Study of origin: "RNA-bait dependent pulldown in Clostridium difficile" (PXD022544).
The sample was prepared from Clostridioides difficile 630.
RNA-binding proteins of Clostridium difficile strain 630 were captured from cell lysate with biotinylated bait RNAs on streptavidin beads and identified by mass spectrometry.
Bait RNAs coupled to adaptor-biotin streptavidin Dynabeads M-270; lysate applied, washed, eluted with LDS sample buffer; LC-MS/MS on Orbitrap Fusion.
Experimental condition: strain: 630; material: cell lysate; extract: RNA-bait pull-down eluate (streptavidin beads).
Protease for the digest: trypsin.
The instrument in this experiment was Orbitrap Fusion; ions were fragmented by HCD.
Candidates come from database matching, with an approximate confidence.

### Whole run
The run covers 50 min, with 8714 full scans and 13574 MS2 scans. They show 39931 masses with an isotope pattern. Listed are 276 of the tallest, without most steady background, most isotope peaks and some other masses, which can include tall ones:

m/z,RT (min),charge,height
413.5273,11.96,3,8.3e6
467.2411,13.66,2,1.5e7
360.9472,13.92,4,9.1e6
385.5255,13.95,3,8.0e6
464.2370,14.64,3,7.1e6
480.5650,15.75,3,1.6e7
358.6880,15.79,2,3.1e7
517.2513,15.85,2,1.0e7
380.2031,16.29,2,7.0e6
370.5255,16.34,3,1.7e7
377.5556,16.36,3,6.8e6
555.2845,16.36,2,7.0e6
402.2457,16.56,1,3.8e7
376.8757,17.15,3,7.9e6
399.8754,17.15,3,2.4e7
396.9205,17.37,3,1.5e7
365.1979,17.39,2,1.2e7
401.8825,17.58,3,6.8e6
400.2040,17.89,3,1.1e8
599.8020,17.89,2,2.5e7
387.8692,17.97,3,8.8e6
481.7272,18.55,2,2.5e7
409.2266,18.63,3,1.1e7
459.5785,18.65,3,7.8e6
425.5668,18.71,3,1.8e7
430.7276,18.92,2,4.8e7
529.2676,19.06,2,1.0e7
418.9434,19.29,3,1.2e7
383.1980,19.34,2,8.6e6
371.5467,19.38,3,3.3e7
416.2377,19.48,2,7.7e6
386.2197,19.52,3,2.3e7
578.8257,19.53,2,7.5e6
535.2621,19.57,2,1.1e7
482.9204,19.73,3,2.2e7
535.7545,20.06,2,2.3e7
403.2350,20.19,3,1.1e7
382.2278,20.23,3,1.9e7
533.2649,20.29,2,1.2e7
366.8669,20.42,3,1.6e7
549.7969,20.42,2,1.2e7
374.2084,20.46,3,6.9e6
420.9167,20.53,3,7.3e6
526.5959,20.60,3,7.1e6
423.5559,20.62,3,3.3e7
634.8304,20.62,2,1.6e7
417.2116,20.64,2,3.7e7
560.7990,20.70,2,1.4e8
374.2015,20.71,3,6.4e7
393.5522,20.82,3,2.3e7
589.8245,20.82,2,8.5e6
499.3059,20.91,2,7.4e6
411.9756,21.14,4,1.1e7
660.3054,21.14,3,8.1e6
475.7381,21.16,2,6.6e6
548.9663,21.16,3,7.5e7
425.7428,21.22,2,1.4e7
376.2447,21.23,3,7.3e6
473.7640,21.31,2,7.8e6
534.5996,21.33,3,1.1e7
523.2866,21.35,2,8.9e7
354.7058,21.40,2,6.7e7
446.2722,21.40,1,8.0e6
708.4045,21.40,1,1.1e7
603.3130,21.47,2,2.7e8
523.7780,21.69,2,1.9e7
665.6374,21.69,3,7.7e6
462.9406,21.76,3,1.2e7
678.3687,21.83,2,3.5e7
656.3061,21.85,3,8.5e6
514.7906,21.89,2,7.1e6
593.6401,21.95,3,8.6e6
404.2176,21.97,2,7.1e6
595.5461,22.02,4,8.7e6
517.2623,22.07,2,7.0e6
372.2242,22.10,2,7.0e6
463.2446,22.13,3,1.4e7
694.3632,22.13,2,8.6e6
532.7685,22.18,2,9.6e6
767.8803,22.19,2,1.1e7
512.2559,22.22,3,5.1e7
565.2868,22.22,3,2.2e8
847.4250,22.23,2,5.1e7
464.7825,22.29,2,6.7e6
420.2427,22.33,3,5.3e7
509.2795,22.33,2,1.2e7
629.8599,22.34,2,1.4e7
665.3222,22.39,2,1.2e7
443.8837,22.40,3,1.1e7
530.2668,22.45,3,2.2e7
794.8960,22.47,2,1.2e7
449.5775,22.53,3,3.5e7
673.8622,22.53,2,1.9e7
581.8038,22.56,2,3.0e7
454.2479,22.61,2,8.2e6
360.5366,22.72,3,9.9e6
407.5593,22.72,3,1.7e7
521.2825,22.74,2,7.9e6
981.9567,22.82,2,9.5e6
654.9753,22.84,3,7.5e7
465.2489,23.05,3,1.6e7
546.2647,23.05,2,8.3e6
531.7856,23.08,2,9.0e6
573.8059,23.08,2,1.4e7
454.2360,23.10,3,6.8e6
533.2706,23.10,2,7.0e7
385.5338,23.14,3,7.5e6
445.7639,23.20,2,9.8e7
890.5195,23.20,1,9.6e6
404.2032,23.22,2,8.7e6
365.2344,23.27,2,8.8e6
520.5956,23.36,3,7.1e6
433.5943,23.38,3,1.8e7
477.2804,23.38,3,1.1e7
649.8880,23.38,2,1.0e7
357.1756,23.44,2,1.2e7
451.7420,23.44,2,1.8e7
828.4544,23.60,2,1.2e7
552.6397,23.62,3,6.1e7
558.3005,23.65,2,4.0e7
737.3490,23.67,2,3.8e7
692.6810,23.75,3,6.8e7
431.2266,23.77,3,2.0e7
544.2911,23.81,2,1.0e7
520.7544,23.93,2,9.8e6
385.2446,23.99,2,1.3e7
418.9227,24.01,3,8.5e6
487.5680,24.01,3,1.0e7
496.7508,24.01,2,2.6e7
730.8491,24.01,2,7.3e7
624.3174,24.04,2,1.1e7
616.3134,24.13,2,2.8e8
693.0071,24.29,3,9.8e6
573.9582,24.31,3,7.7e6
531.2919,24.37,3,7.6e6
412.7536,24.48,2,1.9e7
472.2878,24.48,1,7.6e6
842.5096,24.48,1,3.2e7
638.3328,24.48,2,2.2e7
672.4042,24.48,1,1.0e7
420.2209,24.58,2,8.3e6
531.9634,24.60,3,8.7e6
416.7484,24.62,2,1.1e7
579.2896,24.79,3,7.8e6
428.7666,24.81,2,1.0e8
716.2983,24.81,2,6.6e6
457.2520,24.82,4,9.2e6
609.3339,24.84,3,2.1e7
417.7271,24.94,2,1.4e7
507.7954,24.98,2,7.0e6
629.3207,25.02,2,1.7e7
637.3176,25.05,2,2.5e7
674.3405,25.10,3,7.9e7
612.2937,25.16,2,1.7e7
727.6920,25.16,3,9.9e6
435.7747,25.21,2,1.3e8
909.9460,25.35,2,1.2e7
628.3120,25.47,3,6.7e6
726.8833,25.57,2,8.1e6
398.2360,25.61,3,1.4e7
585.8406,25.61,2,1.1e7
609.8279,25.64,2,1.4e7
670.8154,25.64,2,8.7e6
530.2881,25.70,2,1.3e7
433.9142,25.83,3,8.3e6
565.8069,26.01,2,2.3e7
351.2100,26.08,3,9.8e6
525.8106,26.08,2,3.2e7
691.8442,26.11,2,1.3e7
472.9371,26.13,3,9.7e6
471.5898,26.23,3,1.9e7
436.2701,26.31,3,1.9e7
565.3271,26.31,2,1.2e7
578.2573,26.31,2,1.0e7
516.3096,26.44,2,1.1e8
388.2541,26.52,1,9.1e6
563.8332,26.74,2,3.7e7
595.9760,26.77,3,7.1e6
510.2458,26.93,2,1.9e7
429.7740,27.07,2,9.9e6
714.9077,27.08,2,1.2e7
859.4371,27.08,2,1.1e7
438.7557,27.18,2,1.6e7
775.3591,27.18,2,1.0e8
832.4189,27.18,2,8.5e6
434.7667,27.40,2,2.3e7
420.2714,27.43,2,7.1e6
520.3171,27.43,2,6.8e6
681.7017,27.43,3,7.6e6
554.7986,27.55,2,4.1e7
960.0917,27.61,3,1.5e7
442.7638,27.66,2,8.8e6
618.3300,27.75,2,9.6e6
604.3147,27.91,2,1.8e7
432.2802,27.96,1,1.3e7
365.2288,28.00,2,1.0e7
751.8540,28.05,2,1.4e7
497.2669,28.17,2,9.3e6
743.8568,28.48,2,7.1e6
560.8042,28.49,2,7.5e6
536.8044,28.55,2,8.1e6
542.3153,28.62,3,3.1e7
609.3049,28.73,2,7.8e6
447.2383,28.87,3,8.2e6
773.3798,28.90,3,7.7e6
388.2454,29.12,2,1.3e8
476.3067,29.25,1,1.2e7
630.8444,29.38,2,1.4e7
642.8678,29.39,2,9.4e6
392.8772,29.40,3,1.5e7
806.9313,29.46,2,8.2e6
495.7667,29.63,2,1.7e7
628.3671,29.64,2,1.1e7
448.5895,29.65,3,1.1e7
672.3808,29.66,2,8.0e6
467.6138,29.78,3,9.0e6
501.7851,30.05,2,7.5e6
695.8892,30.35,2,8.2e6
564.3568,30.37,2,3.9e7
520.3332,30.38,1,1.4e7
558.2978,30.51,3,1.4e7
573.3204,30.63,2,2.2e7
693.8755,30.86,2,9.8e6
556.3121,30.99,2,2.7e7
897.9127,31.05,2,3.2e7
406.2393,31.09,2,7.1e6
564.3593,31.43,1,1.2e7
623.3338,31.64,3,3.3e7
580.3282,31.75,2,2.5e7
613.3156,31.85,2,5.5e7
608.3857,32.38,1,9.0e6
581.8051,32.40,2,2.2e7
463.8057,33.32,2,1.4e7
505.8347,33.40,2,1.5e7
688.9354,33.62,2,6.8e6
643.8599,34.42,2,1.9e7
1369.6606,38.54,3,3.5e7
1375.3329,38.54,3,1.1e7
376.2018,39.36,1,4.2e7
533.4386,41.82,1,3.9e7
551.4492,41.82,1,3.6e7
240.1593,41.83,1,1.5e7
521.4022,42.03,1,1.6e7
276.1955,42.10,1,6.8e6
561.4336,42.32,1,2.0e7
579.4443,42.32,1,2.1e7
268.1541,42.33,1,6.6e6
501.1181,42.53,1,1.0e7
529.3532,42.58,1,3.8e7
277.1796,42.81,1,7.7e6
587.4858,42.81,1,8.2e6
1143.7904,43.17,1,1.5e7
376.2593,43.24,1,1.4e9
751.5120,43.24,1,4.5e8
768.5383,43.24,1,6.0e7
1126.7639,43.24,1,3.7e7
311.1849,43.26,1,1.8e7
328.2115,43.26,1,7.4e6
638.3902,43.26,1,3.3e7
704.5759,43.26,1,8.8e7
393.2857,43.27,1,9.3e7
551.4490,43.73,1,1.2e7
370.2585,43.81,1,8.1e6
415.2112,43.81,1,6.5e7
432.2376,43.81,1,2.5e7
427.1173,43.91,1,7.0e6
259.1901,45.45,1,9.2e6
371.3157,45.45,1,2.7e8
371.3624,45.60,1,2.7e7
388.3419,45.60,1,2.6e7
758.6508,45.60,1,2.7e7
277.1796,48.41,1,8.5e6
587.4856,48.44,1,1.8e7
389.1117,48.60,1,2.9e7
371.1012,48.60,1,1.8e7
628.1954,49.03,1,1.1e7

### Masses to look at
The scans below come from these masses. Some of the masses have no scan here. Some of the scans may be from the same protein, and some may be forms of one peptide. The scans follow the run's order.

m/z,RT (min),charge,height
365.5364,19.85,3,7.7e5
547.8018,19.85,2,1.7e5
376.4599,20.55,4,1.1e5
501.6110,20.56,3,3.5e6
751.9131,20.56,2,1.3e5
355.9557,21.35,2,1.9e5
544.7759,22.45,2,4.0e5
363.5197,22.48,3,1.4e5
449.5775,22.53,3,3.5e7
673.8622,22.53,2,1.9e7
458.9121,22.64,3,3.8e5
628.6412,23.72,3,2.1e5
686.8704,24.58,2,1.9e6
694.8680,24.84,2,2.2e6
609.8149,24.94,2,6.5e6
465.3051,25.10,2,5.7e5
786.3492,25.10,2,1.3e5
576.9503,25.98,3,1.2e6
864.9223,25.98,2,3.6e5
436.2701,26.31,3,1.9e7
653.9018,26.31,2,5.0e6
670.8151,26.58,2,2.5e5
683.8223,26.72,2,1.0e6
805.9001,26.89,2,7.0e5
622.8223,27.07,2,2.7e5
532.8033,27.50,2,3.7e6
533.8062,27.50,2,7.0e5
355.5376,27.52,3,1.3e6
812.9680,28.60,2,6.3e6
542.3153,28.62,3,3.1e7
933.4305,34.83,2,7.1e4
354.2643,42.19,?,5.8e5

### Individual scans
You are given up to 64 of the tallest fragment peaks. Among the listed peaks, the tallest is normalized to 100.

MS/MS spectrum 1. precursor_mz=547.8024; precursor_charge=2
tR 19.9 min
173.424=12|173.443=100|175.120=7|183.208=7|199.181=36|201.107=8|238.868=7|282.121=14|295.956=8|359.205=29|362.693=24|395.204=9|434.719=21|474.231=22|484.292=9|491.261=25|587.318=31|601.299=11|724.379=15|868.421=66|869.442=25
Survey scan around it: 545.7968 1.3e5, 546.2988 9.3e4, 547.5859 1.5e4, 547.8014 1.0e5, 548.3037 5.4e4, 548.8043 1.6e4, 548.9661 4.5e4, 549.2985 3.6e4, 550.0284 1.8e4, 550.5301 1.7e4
Fragment matches: {"y(1)+": 175.120, "a(2)+": 199.181, "int GSH": 282.121, "y(3)+": 359.205, "y(6)++": 362.693, "int IGSH": 395.204, "y(8)++": 434.719, "y(4)+": 474.231, "y(9)++": 491.261, "y(5)+": 587.318, "y(6)+": 724.379}
Possible sequences:
#1 IIGSHIDSPR [99%]
Protein: M18 family aminopeptidase (CD630_10720, Q18AS5)

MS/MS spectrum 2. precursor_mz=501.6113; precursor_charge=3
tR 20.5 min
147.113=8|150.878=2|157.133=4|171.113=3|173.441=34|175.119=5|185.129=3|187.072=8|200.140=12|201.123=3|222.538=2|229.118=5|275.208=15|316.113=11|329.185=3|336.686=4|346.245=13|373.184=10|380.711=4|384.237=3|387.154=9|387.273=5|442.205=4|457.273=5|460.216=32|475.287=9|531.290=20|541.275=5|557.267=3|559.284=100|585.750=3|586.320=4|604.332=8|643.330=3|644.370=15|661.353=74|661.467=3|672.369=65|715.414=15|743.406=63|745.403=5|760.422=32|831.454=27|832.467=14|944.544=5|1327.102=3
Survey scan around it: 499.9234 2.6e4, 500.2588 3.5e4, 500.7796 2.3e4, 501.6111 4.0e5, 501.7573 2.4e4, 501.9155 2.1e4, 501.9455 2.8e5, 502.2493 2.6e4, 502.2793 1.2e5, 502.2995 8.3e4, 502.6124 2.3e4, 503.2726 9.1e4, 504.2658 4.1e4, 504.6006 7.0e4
Fragment matches: {"y(1)+": 147.113, "int LA-CO": 157.133, "int AV": 171.113, "int LA": 185.129, "int GE": 187.072, "int AK": 200.140, "y(2)+": 275.208, "int GEE": 316.113, "int EAK": 329.185, "b(6)++": 336.686, "y(3)+": 346.245, "b(3)+": 373.184, "y(7)++": 380.711, "int GEEA": 387.154, "b(4)-H2O+": 442.205, "y(4)-H2O+": 457.273, "b(4)+": 460.216, "y(4)+": 475.287, "a(5)+": 531.290, "b(5)-H2O+": 541.275, "b(5)+": 559.284, "y(5)-H2O+": 586.320, "y(5)+": 604.332, "a(6)+": 644.370, "y(6)+": 661.353, "b(6)+": 672.369, "a(7)+": 715.414, "b(7)+": 743.406, "y(7)+": 760.422, "y(8)+": 831.454, "y(9)+": 944.544}
Possible sequences:
#1 RTDSVLAVGEEAKK [99%]
Protein: Cell shape-determining protein MreB (mreB1, Q18CM0)

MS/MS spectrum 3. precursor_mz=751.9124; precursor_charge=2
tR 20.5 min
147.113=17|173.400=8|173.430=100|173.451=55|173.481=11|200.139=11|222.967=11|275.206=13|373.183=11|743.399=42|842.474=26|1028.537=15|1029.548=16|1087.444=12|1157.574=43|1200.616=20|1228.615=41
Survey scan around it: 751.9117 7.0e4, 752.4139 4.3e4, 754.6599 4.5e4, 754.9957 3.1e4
The same neutral mass as scan 2, in a different charge state and at about the same time. Recurring here: scan 2's b(3)+, b(7)+, y(1)+ and y(2)+.
Fragment matches: {"y(1)+": 147.113, "int AK": 200.139, "y(2)+": 275.206, "b(3)+": 373.183, "b(7)+": 743.399, "b(8)+": 842.474, "b(10)+": 1028.537, "b(10)+ isotope": 1029.548, "b(11)+": 1157.574, "a(12)+": 1200.616, "b(12)+": 1228.615}
Possible sequences:
#1 RTDSVLAVGEEAKK [99%]
Protein: Cell shape-determining protein MreB (mreB1, Q18CM0)

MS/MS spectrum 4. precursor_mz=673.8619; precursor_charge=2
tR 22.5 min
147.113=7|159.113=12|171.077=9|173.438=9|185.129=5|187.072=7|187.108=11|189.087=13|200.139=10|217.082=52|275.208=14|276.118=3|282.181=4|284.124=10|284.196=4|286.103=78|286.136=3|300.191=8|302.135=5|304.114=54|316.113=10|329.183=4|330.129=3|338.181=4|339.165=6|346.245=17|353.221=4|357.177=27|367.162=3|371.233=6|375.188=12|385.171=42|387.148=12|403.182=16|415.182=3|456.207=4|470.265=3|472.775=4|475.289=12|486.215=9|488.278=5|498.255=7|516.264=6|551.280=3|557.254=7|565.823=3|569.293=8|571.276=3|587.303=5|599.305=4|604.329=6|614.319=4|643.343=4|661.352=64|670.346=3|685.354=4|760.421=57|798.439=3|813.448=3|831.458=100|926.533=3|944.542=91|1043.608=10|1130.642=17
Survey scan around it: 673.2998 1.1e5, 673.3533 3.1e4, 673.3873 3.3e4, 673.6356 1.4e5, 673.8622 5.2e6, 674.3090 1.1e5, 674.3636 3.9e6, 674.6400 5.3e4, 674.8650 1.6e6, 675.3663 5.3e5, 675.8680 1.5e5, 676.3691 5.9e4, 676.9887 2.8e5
Relative to scan 3, the neutral mass is about 156.10 Da lighter. Shared peaks include that scan's y(1)+ and y(2)+. Moved by the same mass: that scan's b(3)+ to 217.082 (b(2)+ here), b(7)+ to 587.303 (b(6)+ here).
Fragment matches: {"y(1)+": 147.113, "int SV-CO": 159.113, "int LA": 185.129, "int GE": 187.072, "int SV": 187.108, "a(2)+": 189.087, "int AK": 200.139, "b(2)+": 217.082, "y(2)+": 275.208, "a(3)+": 276.118, "int SVL-H2O": 282.181, "int DSV-H2O": 284.124, "int VLA": 284.196, "b(3)-H2O+": 286.103, "int SVL": 300.191, "int DSV": 302.135, "b(3)+": 304.114, "int GEE": 316.113, "int EAK": 329.183, "int EEA": 330.129, "y(3)+": 346.245, "int AVGE": 357.177, "a(4)+": 375.188, "b(4)-H2O+": 385.171, "int GEEA": 387.148, "b(4)+": 403.182, "int VGEE": 415.182, "y(9)++": 472.775, "y(4)+": 475.289, "b(5)-H2O+": 498.255, "b(5)+": 516.264, "y(11)++": 565.823, "b(6)-H2O+": 569.293, "b(6)+": 587.303, "y(5)+": 604.329, "y(6)-H2O+": 643.343, "y(6)+": 661.352, "y(7)+": 760.421, "y(8)-H2O+": 813.448, "y(8)+": 831.458, "y(9)-H2O+": 926.533, "y(9)+": 944.542, "y(10)+": 1043.608, "y(11)+": 1130.642}
Possible sequences:
#1 TDSVLAVGEEAKK [99%]
Protein: Cell shape-determining protein MreB (mreB1, Q18CM0)

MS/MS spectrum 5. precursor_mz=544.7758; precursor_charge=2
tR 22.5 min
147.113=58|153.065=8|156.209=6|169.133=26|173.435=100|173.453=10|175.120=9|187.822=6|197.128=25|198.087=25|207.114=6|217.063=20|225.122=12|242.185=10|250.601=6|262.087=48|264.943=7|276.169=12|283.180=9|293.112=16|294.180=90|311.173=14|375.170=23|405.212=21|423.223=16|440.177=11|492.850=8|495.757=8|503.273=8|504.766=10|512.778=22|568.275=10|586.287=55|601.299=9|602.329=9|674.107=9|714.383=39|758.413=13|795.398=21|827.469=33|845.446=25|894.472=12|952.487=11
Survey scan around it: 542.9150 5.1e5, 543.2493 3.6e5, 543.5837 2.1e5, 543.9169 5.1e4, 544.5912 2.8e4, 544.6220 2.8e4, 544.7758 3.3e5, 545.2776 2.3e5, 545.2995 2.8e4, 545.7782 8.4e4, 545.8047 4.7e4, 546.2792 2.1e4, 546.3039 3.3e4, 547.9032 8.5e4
Fragment matches: {"y(1)+": 147.113, "b(2)-CH4SO+": 198.087, "int LK": 242.185, "b(2)+": 262.087, "y(2)-H2O+": 276.169, "int YE": 293.112, "y(2)+": 294.180, "b(3)-CH4SO+": 311.173, "b(3)+": 375.170, "y(3)-H2O+": 405.212, "y(3)+": 423.223, "b(4)+": 503.273, "prec-CH4SO++": 512.778, "y(4)-H2O+": 568.275, "y(4)+": 586.287, "b(5)-CH4SO+": 602.329, "y(5)+": 714.383, "y(6)+": 827.469}
Possible sequences:
#1 M[Oxidation]NLKYEFK [99%]
Protein: M18 family aminopeptidase (CD630_10720, Q18AS5)

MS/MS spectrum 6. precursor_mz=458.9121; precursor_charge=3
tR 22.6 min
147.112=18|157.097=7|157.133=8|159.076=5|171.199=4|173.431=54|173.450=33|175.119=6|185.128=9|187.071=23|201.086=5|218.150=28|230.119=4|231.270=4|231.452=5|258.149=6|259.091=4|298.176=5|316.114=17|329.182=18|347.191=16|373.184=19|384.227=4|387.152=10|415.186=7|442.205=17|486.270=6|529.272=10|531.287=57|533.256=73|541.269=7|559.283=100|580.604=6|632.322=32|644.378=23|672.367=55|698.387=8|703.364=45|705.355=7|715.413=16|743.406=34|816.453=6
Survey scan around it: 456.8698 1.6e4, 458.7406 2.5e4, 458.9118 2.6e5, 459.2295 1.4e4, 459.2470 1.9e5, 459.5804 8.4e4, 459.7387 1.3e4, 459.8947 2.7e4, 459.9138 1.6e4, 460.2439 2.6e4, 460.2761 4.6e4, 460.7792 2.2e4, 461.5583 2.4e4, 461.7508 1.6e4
Relative to scan 3, this peptide measures about 128.10 Da lighter. The peaks in common include scan 3's b(3)+, b(7)+ and y(1)+.
Fragment matches: {"y(1)+": 147.112, "int VG": 157.097, "int LA-CO": 157.133, "int GE-CO": 159.076, "int LA": 185.128, "int GE": 187.071, "int EA": 201.086, "y(2)+": 218.150, "int EE": 259.091, "int GEE": 316.114, "y(3)-H2O+": 329.182, "y(3)+": 347.191, "b(3)+": 373.184, "int GEEA": 387.152, "b(4)-H2O+": 442.205, "a(5)+": 531.287, "y(5)+": 533.256, "b(5)-H2O+": 541.269, "b(5)+": 559.283, "y(6)+": 632.322, "b(6)+": 672.367, "y(7)+": 703.364, "a(7)+": 715.413, "b(7)+": 743.406, "y(8)+": 816.453}
Possible sequences:
#1 RTDSVLAVGEEAK [99%]
Protein: Cell shape-determining protein MreB (mreB1, Q18CM0)

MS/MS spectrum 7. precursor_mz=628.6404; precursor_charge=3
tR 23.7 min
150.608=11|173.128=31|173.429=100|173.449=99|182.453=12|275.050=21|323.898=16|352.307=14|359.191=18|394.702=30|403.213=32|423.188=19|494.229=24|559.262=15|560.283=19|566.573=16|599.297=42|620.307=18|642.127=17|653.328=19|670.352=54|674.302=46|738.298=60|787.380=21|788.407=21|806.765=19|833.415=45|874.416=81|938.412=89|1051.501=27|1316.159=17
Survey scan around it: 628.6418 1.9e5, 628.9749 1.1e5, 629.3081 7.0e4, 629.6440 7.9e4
Fragment matches: {"y(3)-CH4SO+": 359.191, "y(3)+": 423.188, "y(4)+": 494.229, "b(6)-NH3+": 653.328, "b(6)+": 670.352, "y(6)-CH4SO+": 674.302, "y(6)+": 738.298, "y(7)-CH4SO+": 787.380, "b(7)+": 833.415, "y(8)-CH4SO+": 874.416, "y(8)+": 938.412, "y(9)+": 1051.501}
Possible sequences:
#1 LAKENNYISIDEAM[Oxidation]EK [90%]
Protein: M18 family aminopeptidase (CD630_10720, Q18AS5)

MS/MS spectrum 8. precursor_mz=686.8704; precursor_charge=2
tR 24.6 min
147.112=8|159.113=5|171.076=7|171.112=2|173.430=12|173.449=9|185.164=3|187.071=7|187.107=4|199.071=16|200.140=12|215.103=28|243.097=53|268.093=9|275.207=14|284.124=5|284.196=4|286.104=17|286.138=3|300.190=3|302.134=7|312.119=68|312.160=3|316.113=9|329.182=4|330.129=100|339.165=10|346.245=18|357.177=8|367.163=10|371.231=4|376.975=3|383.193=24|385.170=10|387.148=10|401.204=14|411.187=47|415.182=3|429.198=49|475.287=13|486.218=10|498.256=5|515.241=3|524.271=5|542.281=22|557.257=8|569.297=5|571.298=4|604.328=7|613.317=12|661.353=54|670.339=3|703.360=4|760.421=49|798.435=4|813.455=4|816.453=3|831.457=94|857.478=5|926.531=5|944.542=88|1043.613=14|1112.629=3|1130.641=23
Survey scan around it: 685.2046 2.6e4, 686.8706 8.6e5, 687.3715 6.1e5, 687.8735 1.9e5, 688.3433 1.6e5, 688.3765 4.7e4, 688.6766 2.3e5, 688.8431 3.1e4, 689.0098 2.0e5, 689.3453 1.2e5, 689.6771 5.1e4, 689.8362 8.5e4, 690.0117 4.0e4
Compared with scan 4, this peptide measures about 26.02 Da heavier. Recurring here: scan 4's y(4)+, y(5)+, y(6)+, y(7)+, y(8)+, y(9)+, y(10)+ and y(11)+. Moved by the same mass: scan 4's b(2)+ to 243.097, b(3)+ to 330.129, b(4)+ to 429.198, b(5)+ to 542.281, b(6)+ to 613.317.
Fragment matches: {"y(1)+": 147.112, "int SV-CO": 159.113, "int AV": 171.112, "int GE": 187.071, "int SV": 187.107, "int AK": 200.140, "a(2)+": 215.103, "b(2)+": 243.097, "y(2)+": 275.207, "int VLA": 284.196, "int VGE": 286.138, "int SVL": 300.190, "a(3)+": 302.134, "b(3)-H2O+": 312.119, "int GEE": 316.113, "int EAK": 329.182, "b(3)+": 330.129, "y(3)+": 346.245, "int AVGE": 357.177, "int SVLA": 371.231, "a(4)+": 401.204, "b(4)-H2O+": 411.187, "int VGEE": 415.182, "b(4)+": 429.198, "y(4)+": 475.287, "b(5)-H2O+": 524.271, "b(5)+": 542.281, "y(5)+": 604.328, "b(6)+": 613.317, "y(6)+": 661.353, "y(7)+": 760.421, "y(8)+": 831.457, "y(9)-H2O+": 926.531, "y(9)+": 944.542, "y(10)+": 1043.613, "y(11)-H2O+": 1112.629, "y(11)+": 1130.641}
Possible sequences:
#1 [Delta:H(2)C(2)]-TDSVLAVGEEAKK [90%]
Protein: Cell shape-determining protein MreB (mreB1, Q18CM0)

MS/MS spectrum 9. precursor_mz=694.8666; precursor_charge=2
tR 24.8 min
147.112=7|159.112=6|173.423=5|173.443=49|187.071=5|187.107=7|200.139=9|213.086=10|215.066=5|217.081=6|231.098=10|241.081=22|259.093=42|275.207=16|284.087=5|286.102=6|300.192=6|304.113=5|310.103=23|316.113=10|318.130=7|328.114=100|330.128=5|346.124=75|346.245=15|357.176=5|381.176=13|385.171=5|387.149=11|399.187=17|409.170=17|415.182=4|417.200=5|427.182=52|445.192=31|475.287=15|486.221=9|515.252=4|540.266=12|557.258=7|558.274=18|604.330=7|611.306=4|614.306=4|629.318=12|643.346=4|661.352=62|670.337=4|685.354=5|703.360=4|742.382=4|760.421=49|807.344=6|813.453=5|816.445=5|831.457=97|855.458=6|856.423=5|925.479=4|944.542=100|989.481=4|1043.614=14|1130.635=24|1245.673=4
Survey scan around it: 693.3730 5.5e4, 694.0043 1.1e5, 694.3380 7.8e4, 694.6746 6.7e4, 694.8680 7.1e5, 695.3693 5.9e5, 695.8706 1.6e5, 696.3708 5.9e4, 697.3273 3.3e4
Against scan 4, the neutral mass is about 42.01 Da heavier. Recurring here: scan 4's y(4)+, y(5)+, y(6)+, y(7)+, y(8)+, y(9)+, y(10)+ and y(11)+. Shifted by that mass: that scan's b(2)+ to 259.093, b(3)+ to 346.124, b(4)+ to 445.192, b(5)+ to 558.274, b(6)+ to 629.318.
Fragment matches: {"y(1)+": 147.112, "int SV-CO": 159.112, "int GE": 187.071, "int SV": 187.107, "int AK": 200.139, "a(2)+": 231.098, "b(2)-H2O+": 241.081, "b(2)+": 259.093, "y(2)+": 275.207, "int SVL": 300.192, "int GEE": 316.113, "a(3)+": 318.130, "b(3)-H2O+": 328.114, "int EEA": 330.128, "b(3)+": 346.124, "y(3)+": 346.245, "int AVGE": 357.176, "int GEEA": 387.149, "int VGEE": 415.182, "a(4)+": 417.200, "b(4)-H2O+": 427.182, "b(4)+": 445.192, "y(4)+": 475.287, "b(5)-H2O+": 540.266, "b(5)+": 558.274, "y(5)+": 604.330, "b(6)-H2O+": 611.306, "b(6)+": 629.318, "y(6)-H2O+": 643.346, "y(6)+": 661.352, "y(7)+": 760.421, "y(8)-H2O+": 813.453, "y(8)+": 831.457, "y(9)+": 944.542, "y(10)+": 1043.614, "y(11)+": 1130.635, "y(12)+": 1245.673}
Possible sequences:
#1 [Acetyl]-TDSVLAVGEEAKK [85%]
#2 another sequence or form [15%]
Protein: Cell shape-determining protein MreB (mreB1, Q18CM0)

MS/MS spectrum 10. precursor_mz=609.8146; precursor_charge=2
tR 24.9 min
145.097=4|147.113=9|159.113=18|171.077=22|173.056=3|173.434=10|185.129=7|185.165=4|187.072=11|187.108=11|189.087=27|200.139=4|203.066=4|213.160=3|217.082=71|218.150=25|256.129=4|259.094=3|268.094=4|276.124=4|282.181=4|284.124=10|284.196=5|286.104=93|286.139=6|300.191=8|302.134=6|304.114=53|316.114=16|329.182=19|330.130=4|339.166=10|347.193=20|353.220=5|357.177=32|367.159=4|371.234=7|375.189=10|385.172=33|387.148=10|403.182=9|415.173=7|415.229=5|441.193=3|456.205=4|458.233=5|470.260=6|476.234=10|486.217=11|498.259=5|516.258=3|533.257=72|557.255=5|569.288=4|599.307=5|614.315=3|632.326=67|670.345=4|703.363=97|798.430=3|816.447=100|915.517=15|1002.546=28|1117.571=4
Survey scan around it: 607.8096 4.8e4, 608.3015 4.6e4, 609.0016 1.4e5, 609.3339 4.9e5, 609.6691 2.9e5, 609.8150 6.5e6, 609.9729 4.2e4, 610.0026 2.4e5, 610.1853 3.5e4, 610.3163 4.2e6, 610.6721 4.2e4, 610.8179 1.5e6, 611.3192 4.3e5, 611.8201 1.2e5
Compared with scan 4, this peptide measures about 128.09 Da lighter. Recurring here: that scan's b(2)+, b(3)+, b(4)+ and y(1)+. Shifted by that mass: scan 4's y(3)+ to 218.150 (y(2)+ here), y(4)+ to 347.193 (y(3)+ here), y(5)+ to 476.234 (y(4)+ here), y(6)+ to 533.257 (y(5)+ here), y(7)+ to 632.326 (y(6)+ here).
Fragment matches: {"y(1)+": 147.113, "int SV-CO": 159.113, "int LA": 185.129, "int VL-CO": 185.165, "int GE": 187.072, "int SV": 187.108, "a(2)+": 189.087, "y(2)-H2O+": 200.139, "int DS": 203.066, "int VL": 213.160, "b(2)+": 217.082, "y(2)+": 218.150, "int EE": 259.094, "int SVL-H2O": 282.181, "int DSV-H2O": 284.124, "int VLA": 284.196, "b(3)-H2O+": 286.104, "int VGE": 286.139, "int SVL": 300.191, "int DSV": 302.134, "b(3)+": 304.114, "int GEE": 316.114, "y(3)-H2O+": 329.182, "int EEA": 330.130, "y(3)+": 347.193, "int AVGE": 357.177, "a(4)+": 375.189, "b(4)-H2O+": 385.172, "int GEEA": 387.148, "b(4)+": 403.182, "y(4)+": 476.234, "b(5)-H2O+": 498.259, "y(5)+": 533.257, "b(6)-H2O+": 569.288, "y(6)-H2O+": 614.315, "y(6)+": 632.326, "y(7)+": 703.363, "y(8)-H2O+": 798.430, "y(8)+": 816.447, "y(9)+": 915.517, "y(10)+": 1002.546, "y(11)+": 1117.571}
Possible sequences:
#1 TDSVLAVGEEAK [99%]
Protein: Cell shape-determining protein MreB (mreB1, Q18CM0)

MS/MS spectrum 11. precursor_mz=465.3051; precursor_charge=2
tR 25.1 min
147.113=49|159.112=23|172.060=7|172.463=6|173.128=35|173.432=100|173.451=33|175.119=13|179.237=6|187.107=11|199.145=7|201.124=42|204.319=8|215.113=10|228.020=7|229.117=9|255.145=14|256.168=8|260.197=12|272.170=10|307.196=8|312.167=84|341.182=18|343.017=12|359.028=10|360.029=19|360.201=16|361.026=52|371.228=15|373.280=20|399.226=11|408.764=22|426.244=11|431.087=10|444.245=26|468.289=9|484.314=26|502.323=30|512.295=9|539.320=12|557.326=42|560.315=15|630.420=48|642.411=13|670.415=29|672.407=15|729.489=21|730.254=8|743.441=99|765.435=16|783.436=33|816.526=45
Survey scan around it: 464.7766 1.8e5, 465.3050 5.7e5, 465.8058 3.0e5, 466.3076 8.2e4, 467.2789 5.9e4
Fragment matches: {"y(1)+": 147.113, "a(2)+": 173.128, "b(2)+": 201.124, "y(2)+": 260.197, "int KEI": 371.228, "y(3)+": 373.280, "y(7)++": 408.764, "int SVKE": 444.245, "y(4)-H2O+": 484.314, "y(4)+": 502.323, "b(5)-H2O+": 539.320, "b(5)+": 557.326, "y(5)+": 630.420, "b(6)+": 670.415, "y(6)+": 729.489, "y(7)+": 816.526}
Possible sequences:
#1 LSVKEIIK [99%]
Protein: M18 family aminopeptidase (CD630_10720, Q18AS5)

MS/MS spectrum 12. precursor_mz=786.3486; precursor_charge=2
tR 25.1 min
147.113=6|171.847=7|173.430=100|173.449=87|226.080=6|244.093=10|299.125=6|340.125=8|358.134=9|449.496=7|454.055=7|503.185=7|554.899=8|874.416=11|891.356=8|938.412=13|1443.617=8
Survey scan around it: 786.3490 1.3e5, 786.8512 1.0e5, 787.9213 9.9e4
Fragment matches: {"y(1)+": 147.113, "b(2)-H2O+": 226.080, "b(2)+": 244.093, "b(3)-H2O+": 340.125, "b(3)+": 358.134, "b(4)-H2O+": 503.185, "y(8)-CH4SO+": 874.416, "y(8)+": 938.412}
Possible sequences:
#1 ENNYISIDEAM[Oxidation]EK [90%]
Protein: M18 family aminopeptidase (CD630_10720, Q18AS5)

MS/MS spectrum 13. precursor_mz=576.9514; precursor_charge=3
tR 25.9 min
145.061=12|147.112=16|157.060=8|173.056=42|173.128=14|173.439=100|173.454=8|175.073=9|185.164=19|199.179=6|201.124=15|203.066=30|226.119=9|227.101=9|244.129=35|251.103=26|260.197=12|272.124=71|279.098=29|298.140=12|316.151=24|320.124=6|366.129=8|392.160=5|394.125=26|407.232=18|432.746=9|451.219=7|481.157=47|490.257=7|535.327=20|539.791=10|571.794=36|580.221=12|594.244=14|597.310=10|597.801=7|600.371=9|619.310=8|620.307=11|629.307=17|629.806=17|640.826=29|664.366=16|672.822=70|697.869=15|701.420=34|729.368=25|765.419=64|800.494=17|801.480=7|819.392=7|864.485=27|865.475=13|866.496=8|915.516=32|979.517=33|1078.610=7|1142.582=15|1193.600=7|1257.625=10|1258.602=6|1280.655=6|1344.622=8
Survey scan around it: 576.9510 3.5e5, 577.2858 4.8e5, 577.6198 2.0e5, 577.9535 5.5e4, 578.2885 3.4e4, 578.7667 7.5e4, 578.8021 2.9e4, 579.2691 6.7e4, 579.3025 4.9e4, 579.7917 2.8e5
Fragment matches: {"a(2)+": 145.061, "y(1)+": 147.112, "b(2)+": 173.056, "int IS-CO": 173.128, "int SD-CO": 175.073, "int IS": 201.124, "int SD": 203.066, "a(3)+": 244.129, "int DY-CO": 251.103, "y(2)+": 260.197, "b(3)+": 272.124, "int DY": 279.098, "int ISD-H2O": 298.140, "int ISD": 316.151, "int SDY": 366.129, "int DYD": 394.125, "y(3)+": 407.232, "y(7)++": 432.746, "int SDYD": 481.157, "y(8)++": 490.257, "y(4)+": 535.327, "y(9)-CH4SO++": 539.791, "y(9)++": 571.794, "y(10)-CH4SO++": 597.310, "y(5)-CH4SO+": 600.371, "y(10)-H2O++": 620.307, "y(10)++": 629.307, "y(10)++ isotope": 629.806, "y(11)-CH4SO++": 640.826, "y(5)+": 664.366, "y(11)++": 672.822, "y(6)-CH4SO+": 701.420, "y(12)++": 729.368, "y(6)+": 765.419, "y(7)+": 864.485, "y(8)-CH4SO+": 915.516, "y(8)+": 979.517, "y(9)+": 1142.582, "y(10)-CH4SO+": 1193.600, "y(10)+": 1257.625, "y(11)+": 1344.622}
Possible sequences:
#1 DGVISDYDVTEKM[Oxidation]LK [99%]
Protein: Cell shape-determining protein MreB (mreB1, Q18CM0)

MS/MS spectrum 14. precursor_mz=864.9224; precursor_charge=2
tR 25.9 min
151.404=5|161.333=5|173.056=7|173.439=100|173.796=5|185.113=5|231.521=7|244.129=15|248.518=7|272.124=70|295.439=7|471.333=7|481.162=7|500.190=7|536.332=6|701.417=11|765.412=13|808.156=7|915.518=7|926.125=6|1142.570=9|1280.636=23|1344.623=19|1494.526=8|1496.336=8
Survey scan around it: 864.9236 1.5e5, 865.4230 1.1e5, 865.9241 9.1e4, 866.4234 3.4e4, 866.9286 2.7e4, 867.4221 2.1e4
Same neutral mass as scan 13, at another charge and at about the same time. The peaks in common include that scan's b(2)+, b(3)+, y(6)+, y(9)+ and y(11)+.
Fragment matches: {"b(2)+": 173.056, "a(3)+": 244.129, "b(3)+": 272.124, "y(6)-CH4SO+": 701.417, "y(6)+": 765.412, "y(9)+": 1142.570, "y(11)-CH4SO+": 1280.636, "y(11)+": 1344.623}
Possible sequences:
#1 DGVISDYDVTEKM[Oxidation]LK [90%]
Protein: Cell shape-determining protein MreB (mreB1, Q18CM0)

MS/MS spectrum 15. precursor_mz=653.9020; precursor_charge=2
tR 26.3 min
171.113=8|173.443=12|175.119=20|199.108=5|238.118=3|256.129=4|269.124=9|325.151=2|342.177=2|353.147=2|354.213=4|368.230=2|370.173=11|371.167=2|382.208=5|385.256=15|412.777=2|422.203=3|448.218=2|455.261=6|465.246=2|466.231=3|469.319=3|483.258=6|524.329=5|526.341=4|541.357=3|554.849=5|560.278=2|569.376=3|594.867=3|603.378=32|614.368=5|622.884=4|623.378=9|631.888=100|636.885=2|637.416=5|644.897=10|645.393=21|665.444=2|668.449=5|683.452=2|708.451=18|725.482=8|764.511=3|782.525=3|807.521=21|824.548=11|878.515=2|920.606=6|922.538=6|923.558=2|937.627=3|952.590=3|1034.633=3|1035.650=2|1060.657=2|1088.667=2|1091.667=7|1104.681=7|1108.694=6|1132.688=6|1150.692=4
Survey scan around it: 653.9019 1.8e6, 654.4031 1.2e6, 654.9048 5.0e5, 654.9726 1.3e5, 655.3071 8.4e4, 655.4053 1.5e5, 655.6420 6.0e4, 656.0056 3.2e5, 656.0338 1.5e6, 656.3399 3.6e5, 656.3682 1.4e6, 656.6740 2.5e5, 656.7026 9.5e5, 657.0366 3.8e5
Fragment matches: {"a(2)+": 171.113, "y(1)+": 175.119, "b(2)+": 199.108, "b(3)-H2O+": 238.118, "b(3)+": 256.129, "int PGN": 269.124, "a(4)+": 342.177, "b(4)-NH3+": 353.147, "y(3)-NH3+": 368.230, "b(4)+": 370.173, "int PGNI": 382.208, "y(3)+": 385.256, "y(7)++": 412.777, "a(5)+": 455.261, "b(5)-H2O+": 465.246, "b(5)-NH3+": 466.231, "y(8)++": 469.319, "b(5)+": 483.258, "y(4)-NH3+": 524.329, "y(9)++": 526.341, "y(4)+": 541.357, "y(10)++": 554.849, "y(11)-NH3++": 594.867, "y(11)++": 603.378, "y(5)-NH3+": 637.416, "prec-H2O++": 644.897, "prec-NH3++": 645.393, "y(6)-NH3+": 708.451, "y(6)+": 725.482, "y(7)-NH3+": 807.521, "y(7)+": 824.548, "y(8)-NH3+": 920.606, "b(9)+": 922.538, "y(8)+": 937.627, "y(10)-NH3+": 1091.667, "y(10)+": 1108.694, "b(11)+": 1132.688}
Possible sequences:
#1 TPGNIVAIRPLR [99%]
Protein: Cell shape-determining protein MreB (mreB1, Q18CM0)

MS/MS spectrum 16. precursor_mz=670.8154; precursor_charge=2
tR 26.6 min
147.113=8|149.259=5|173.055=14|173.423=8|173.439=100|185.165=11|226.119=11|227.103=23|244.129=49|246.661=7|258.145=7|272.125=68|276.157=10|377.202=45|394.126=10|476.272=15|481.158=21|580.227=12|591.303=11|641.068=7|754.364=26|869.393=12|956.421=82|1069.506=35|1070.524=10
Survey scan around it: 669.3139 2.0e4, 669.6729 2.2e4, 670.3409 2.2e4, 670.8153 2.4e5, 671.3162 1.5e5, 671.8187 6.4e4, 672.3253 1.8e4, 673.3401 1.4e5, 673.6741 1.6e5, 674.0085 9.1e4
Relative to scan 14, the neutral mass is about 388.21 Da lighter. The peaks in common include that scan's b(2)+ and b(3)+. Moved by the same mass: scan 14's y(6)+ to 377.202 (y(3)+ here), y(9)+ to 754.364 (y(6)+ here), y(11)+ to 956.421 (y(8)+ here).
Fragment matches: {"y(1)+": 147.113, "b(2)+": 173.055, "a(3)+": 244.129, "y(2)-H2O+": 258.145, "b(3)+": 272.125, "y(2)+": 276.157, "y(3)+": 377.202, "int DYD": 394.126, "y(4)+": 476.272, "int SDYD": 481.158, "y(5)+": 591.303, "y(6)+": 754.364, "y(7)+": 869.393, "y(8)+": 956.421, "y(9)+": 1069.506}
Possible sequences:
#1 DGVISDYDVTEK [99%]
Protein: Cell shape-determining protein MreB (mreB1, Q18CM0)

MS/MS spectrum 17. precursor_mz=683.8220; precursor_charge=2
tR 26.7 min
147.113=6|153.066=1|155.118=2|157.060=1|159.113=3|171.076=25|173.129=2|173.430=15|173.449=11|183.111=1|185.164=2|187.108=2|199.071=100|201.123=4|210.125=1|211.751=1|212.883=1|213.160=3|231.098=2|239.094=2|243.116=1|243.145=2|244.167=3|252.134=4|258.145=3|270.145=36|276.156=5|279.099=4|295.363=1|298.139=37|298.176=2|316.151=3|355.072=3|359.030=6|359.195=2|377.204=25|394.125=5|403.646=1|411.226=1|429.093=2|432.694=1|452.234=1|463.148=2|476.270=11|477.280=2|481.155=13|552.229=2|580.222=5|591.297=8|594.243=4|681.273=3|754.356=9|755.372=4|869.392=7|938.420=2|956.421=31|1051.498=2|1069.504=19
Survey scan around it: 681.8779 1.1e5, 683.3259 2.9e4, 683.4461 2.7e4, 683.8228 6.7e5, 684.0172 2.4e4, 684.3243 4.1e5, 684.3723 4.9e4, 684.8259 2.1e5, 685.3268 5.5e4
Compared with scan 16, this peptide measures about 26.01 Da heavier. The peaks in common include that scan's y(2)+, y(3)+, y(4)+, y(5)+, y(6)+, y(7)+, y(8)+ and y(9)+. Moved by the same mass: scan 16's b(2)+ to 199.071, b(3)+ to 298.139.
Fragment matches: {"y(1)+": 147.113, "a(2)+": 171.076, "int IS-CO": 173.129, "int IS-H2O": 183.111, "int VI-CO": 185.164, "b(2)+": 199.071, "int IS": 201.123, "int VI": 213.160, "int TE": 231.098, "y(2)-H2O+": 258.145, "a(3)+": 270.145, "y(2)+": 276.156, "int DY": 279.099, "b(3)+": 298.139, "int ISD": 316.151, "y(3)-H2O+": 359.195, "y(3)+": 377.204, "int DYD": 394.125, "b(4)+": 411.226, "y(4)+": 476.270, "int SDYD": 481.155, "y(5)+": 591.297, "y(6)+": 754.356, "y(7)+": 869.392, "y(8)-H2O+": 938.420, "y(8)+": 956.421, "y(9)-H2O+": 1051.498, "y(9)+": 1069.504}
Possible sequences:
#1 [Delta:H(2)C(2)]-DGVISDYDVTEK [90%]
Protein: Cell shape-determining protein MreB (mreB1, Q18CM0)

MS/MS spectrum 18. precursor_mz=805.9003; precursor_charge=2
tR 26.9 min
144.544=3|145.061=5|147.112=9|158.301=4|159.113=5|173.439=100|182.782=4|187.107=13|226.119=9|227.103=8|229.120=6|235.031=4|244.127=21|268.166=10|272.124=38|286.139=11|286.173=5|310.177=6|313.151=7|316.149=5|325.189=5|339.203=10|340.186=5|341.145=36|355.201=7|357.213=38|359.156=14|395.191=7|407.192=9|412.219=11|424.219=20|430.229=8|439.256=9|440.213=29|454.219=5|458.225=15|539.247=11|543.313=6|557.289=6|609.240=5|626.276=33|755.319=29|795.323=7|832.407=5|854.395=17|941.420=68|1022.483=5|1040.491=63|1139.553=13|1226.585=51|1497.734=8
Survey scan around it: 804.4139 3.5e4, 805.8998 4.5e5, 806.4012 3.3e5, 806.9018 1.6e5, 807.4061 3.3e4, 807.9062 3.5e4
Fragment matches: none
Possible sequences: no peptide assigned
A peptide near this m/z would explain some peaks: INGVSVVSVESDNYK (2+, m/z 805.41): y(1)+ 147.112, y(2)+ 310.177, y(3)+ 424.219, y(4)+ 539.247, y(5)+ 626.276, y(6)+ 755.319, y(7)+ 854.395, y(8)+ 941.420, y(9)+ 1040.491, y(10)+ 1139.553, y(11)+ 1226.585

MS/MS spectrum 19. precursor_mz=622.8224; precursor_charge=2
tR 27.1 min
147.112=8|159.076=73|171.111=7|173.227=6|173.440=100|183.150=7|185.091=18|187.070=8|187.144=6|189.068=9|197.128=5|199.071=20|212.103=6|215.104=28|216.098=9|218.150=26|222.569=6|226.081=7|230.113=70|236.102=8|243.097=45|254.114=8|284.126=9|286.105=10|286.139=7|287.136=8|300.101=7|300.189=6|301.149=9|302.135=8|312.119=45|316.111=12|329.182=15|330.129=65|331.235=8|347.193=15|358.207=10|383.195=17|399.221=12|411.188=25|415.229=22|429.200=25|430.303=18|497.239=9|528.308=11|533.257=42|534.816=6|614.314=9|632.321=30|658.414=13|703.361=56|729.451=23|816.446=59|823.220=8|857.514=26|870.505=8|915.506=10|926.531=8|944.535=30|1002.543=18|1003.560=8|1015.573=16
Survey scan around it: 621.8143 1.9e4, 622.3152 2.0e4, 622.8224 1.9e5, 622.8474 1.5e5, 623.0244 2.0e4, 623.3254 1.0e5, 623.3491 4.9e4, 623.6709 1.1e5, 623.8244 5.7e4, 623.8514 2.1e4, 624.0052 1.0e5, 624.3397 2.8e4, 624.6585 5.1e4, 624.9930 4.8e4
Against scan 10, this peptide measures about 26.02 Da heavier. Shared peaks include that scan's y(2)+, y(3)+, y(5)+, y(6)+, y(7)+, y(8)+, y(9)+ and y(10)+. Shifted by that mass: scan 10's b(2)+ to 243.097, b(3)+ to 330.129, b(4)+ to 429.200.
Fragment matches: {"y(1)+": 147.112, "int GE-CO": 159.076, "int AV": 171.111, "int GE": 187.070, "a(2)+": 215.104, "y(2)+": 218.150, "b(2)+": 243.097, "int VGE": 286.139, "int SVL": 300.189, "a(3)+": 302.135, "b(3)-H2O+": 312.119, "int GEE": 316.111, "y(3)-H2O+": 329.182, "b(3)+": 330.129, "y(3)+": 347.193, "b(4)-H2O+": 411.188, "b(4)+": 429.200, "y(5)+": 533.257, "prec-NH3++": 614.314, "y(6)+": 632.321, "y(7)+": 703.361, "y(8)+": 816.446, "y(9)+": 915.506, "y(10)+": 1002.543}
Possible sequences:
#1 [Delta:H(2)C(2)]-TDSVLAVGEEAK [85%]
#2 another sequence or form [15%]
Protein: Cell shape-determining protein MreB (mreB1, Q18CM0)

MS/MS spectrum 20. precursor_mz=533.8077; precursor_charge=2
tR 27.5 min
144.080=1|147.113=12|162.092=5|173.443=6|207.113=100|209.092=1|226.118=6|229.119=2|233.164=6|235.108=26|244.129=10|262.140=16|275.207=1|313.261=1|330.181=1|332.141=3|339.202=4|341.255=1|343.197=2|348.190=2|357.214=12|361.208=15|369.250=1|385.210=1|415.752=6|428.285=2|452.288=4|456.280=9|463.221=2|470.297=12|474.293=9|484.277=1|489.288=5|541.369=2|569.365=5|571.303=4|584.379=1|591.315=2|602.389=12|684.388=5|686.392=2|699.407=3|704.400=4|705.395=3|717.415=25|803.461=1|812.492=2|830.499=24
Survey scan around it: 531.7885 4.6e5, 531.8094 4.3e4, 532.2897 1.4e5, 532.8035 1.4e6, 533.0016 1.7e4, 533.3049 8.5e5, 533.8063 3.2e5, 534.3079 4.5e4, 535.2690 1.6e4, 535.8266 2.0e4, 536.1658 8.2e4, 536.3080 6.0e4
Fragment matches: {"y(1)+": 147.113, "a(2)+": 207.113, "int ID": 229.119, "b(2)+": 235.108, "y(2)-H2O+": 244.129, "y(2)+": 262.140, "b(3)-H2O+": 330.181, "int KIV": 341.255, "y(3)-H2O+": 343.197, "b(3)+": 348.190, "int IDK": 357.214, "y(3)+": 361.208, "y(7)++": 415.752, "y(4)-H2O+": 456.280, "b(4)+": 463.221, "int IDKI": 470.297, "y(4)+": 474.293, "y(8)++": 489.288, "y(5)-H2O+": 584.379, "b(5)+": 591.315, "y(5)+": 602.389, "b(6)-H2O+": 686.392, "y(6)-H2O+": 699.407, "b(6)+": 704.400, "y(6)+": 717.415, "b(7)+": 803.461, "y(7)-H2O+": 812.492, "y(7)+": 830.499}
Possible sequences:
#1 SFIDKIVDK as its M+2 isotope [99%]
Protein: Cell shape-determining protein MreB (mreB1, Q18CM0)

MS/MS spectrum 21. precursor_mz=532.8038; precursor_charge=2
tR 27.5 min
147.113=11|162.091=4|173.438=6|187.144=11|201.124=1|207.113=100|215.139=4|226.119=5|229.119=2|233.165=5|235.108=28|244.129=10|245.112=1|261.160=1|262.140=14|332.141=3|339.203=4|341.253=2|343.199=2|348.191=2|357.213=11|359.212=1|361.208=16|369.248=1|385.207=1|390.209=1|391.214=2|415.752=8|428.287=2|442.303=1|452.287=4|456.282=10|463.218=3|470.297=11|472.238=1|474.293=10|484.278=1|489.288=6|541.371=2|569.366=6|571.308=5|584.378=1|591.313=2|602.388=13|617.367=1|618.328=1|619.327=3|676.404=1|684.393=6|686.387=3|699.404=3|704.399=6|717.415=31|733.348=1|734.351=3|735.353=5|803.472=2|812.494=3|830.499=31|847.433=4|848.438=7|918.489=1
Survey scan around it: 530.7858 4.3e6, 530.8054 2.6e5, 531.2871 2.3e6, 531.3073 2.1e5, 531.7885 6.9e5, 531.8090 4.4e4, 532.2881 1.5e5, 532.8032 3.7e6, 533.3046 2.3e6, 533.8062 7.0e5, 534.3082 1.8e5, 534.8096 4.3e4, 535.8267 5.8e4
Fragment matches: {"y(1)+": 147.113, "int ID-CO": 201.124, "a(2)+": 207.113, "int ID": 229.119, "int FI-CO": 233.165, "b(2)+": 235.108, "y(2)-H2O+": 244.129, "y(2)-NH3+": 245.112, "int FI": 261.160, "y(2)+": 262.140, "int KIV": 341.253, "y(3)-H2O+": 343.199, "b(3)+": 348.191, "int IDK": 357.213, "y(6)++": 359.212, "y(3)+": 361.208, "y(7)++": 415.752, "y(4)-H2O+": 456.282, "b(4)+": 463.218, "int IDKI": 470.297, "y(4)+": 474.293, "y(8)++": 489.288, "y(5)-H2O+": 584.378, "b(5)+": 591.313, "y(5)+": 602.388, "a(6)+": 676.404, "b(6)-H2O+": 686.387, "y(6)-H2O+": 699.404, "b(6)+": 704.399, "y(6)+": 717.415, "b(7)+": 803.472, "y(7)-H2O+": 812.494, "y(7)+": 830.499, "b(8)+": 918.489}
Possible sequences:
#1 SFIDKIVDK [99%]
Protein: Cell shape-determining protein MreB (mreB1, Q18CM0)

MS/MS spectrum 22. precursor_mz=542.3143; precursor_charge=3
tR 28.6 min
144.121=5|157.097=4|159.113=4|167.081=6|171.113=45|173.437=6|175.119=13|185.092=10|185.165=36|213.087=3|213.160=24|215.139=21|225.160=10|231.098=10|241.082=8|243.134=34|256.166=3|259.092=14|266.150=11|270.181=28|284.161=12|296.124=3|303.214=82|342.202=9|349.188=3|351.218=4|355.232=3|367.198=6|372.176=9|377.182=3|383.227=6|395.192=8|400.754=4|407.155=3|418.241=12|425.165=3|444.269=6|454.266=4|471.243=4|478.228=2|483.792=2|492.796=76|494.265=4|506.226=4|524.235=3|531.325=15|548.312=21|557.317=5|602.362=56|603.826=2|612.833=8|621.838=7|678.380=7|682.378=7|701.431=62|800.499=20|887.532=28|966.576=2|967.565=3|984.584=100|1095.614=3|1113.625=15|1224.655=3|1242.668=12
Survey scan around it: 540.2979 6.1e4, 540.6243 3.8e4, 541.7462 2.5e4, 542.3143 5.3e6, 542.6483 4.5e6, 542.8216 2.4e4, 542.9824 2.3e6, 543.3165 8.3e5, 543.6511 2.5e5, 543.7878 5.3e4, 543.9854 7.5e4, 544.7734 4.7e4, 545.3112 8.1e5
Fragment matches: {"int PS-CO": 157.097, "int PS-H2O": 167.081, "b(2)+": 171.113, "y(1)+": 175.119, "int PS": 185.092, "int IV-CO": 185.165, "int IV": 213.160, "int LE-CO": 215.139, "int EE-CO": 231.098, "int EE-H2O": 241.082, "int LE": 243.134, "int EE": 259.092, "int PSV-H2O": 266.150, "b(3)+": 270.181, "int PSV": 284.161, "y(2)+": 303.214, "int VLE": 342.202, "y(6)++": 351.218, "int LEE": 372.176, "int PSVV": 383.227, "y(7)++": 400.754, "y(3)+": 418.241, "y(8)++": 444.269, "int PSVVA": 454.266, "int VLEE": 471.243, "y(9)-H2O++": 483.792, "y(9)++": 492.796, "y(4)+": 531.325, "y(10)-H2O++": 548.312, "y(10)++": 557.317, "y(5)+": 602.362, "y(11)-H2O++": 612.833, "y(11)++": 621.838, "y(12)++": 678.380, "y(6)+": 701.431, "y(7)+": 800.499, "y(8)+": 887.532, "y(9)-H2O+": 966.576, "y(9)-NH3+": 967.565, "y(9)+": 984.584, "y(10)-H2O+": 1095.614, "y(10)+": 1113.625, "y(11)-H2O+": 1224.655, "y(11)+": 1242.668}
Possible sequences:
#1 GIVLEEPSVVAIDKR [99%]
Protein: Cell shape-determining protein MreB (mreB1, Q18CM0)

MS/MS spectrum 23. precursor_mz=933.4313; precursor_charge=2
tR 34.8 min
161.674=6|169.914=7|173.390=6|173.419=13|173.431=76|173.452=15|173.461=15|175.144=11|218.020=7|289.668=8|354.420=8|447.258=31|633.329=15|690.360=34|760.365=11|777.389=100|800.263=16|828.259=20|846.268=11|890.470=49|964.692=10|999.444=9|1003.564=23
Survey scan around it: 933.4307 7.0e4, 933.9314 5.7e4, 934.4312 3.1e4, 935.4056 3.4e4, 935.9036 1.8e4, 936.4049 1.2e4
Fragment matches: none
Possible sequences: not identified

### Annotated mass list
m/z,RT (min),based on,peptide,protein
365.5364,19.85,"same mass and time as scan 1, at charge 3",IIGSHIDSPR,M18 family aminopeptidase (Q18AS5)
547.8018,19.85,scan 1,IIGSHIDSPR,M18 family aminopeptidase (Q18AS5)
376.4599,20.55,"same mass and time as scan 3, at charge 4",RTDSVLAVGEEAKK,mreB1
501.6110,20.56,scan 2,RTDSVLAVGEEAKK,mreB1
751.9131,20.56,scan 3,RTDSVLAVGEEAKK,mreB1
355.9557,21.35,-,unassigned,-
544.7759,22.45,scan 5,M[Oxidation]NLKYEFK,M18 family aminopeptidase (Q18AS5)
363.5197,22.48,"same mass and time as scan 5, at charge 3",M[Oxidation]NLKYEFK,M18 family aminopeptidase (Q18AS5)
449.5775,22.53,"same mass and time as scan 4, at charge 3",TDSVLAVGEEAKK,mreB1
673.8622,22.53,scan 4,TDSVLAVGEEAKK,mreB1
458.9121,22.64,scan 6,RTDSVLAVGEEAK,mreB1
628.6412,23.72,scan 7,LAKENNYISIDEAM[Oxidation]EK,M18 family aminopeptidase (Q18AS5)
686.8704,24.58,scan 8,[Delta:H(2)C(2)]-TDSVLAVGEEAKK,mreB1
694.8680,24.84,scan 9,[Acetyl]-TDSVLAVGEEAKK,mreB1
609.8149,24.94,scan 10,TDSVLAVGEEAK,mreB1
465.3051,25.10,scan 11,LSVKEIIK,M18 family aminopeptidase (Q18AS5)
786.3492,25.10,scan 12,ENNYISIDEAM[Oxidation]EK,M18 family aminopeptidase (Q18AS5)
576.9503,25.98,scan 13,DGVISDYDVTEKM[Oxidation]LK,mreB1
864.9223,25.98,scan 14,DGVISDYDVTEKM[Oxidation]LK,mreB1
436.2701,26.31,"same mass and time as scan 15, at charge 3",TPGNIVAIRPLR,mreB1
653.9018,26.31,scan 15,TPGNIVAIRPLR,mreB1
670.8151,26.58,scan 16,DGVISDYDVTEK,mreB1
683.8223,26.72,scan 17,[Delta:H(2)C(2)]-DGVISDYDVTEK,mreB1
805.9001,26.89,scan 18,unassigned,-
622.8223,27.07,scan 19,[Delta:H(2)C(2)]-TDSVLAVGEEAK,mreB1
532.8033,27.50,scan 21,SFIDKIVDK,mreB1
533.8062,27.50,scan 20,SFIDKIVDK as its M+2 isotope,mreB1
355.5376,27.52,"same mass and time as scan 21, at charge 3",SFIDKIVDK,mreB1
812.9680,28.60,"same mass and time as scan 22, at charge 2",GIVLEEPSVVAIDKR,mreB1
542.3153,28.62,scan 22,GIVLEEPSVVAIDKR,mreB1
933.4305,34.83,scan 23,unassigned,-
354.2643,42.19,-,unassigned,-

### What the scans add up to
- Scans 1, 5, 7, 11 and 12: 5 peptides of M18 family aminopeptidase (CD630_10720, Q18AS5). These scans cover residues 1-8, 42-65 and 99-108 of its 464 residues.
- Scans 2, 3, 4, 6, 8, 9, 10, 13, 14, 15, 16, 17, 19, 20, 21 and 22: 9 peptides of Cell shape-determining protein MreB (mreB1, Q18CM0). These scans cover residues 23-50 and 55-90 of its 339 residues.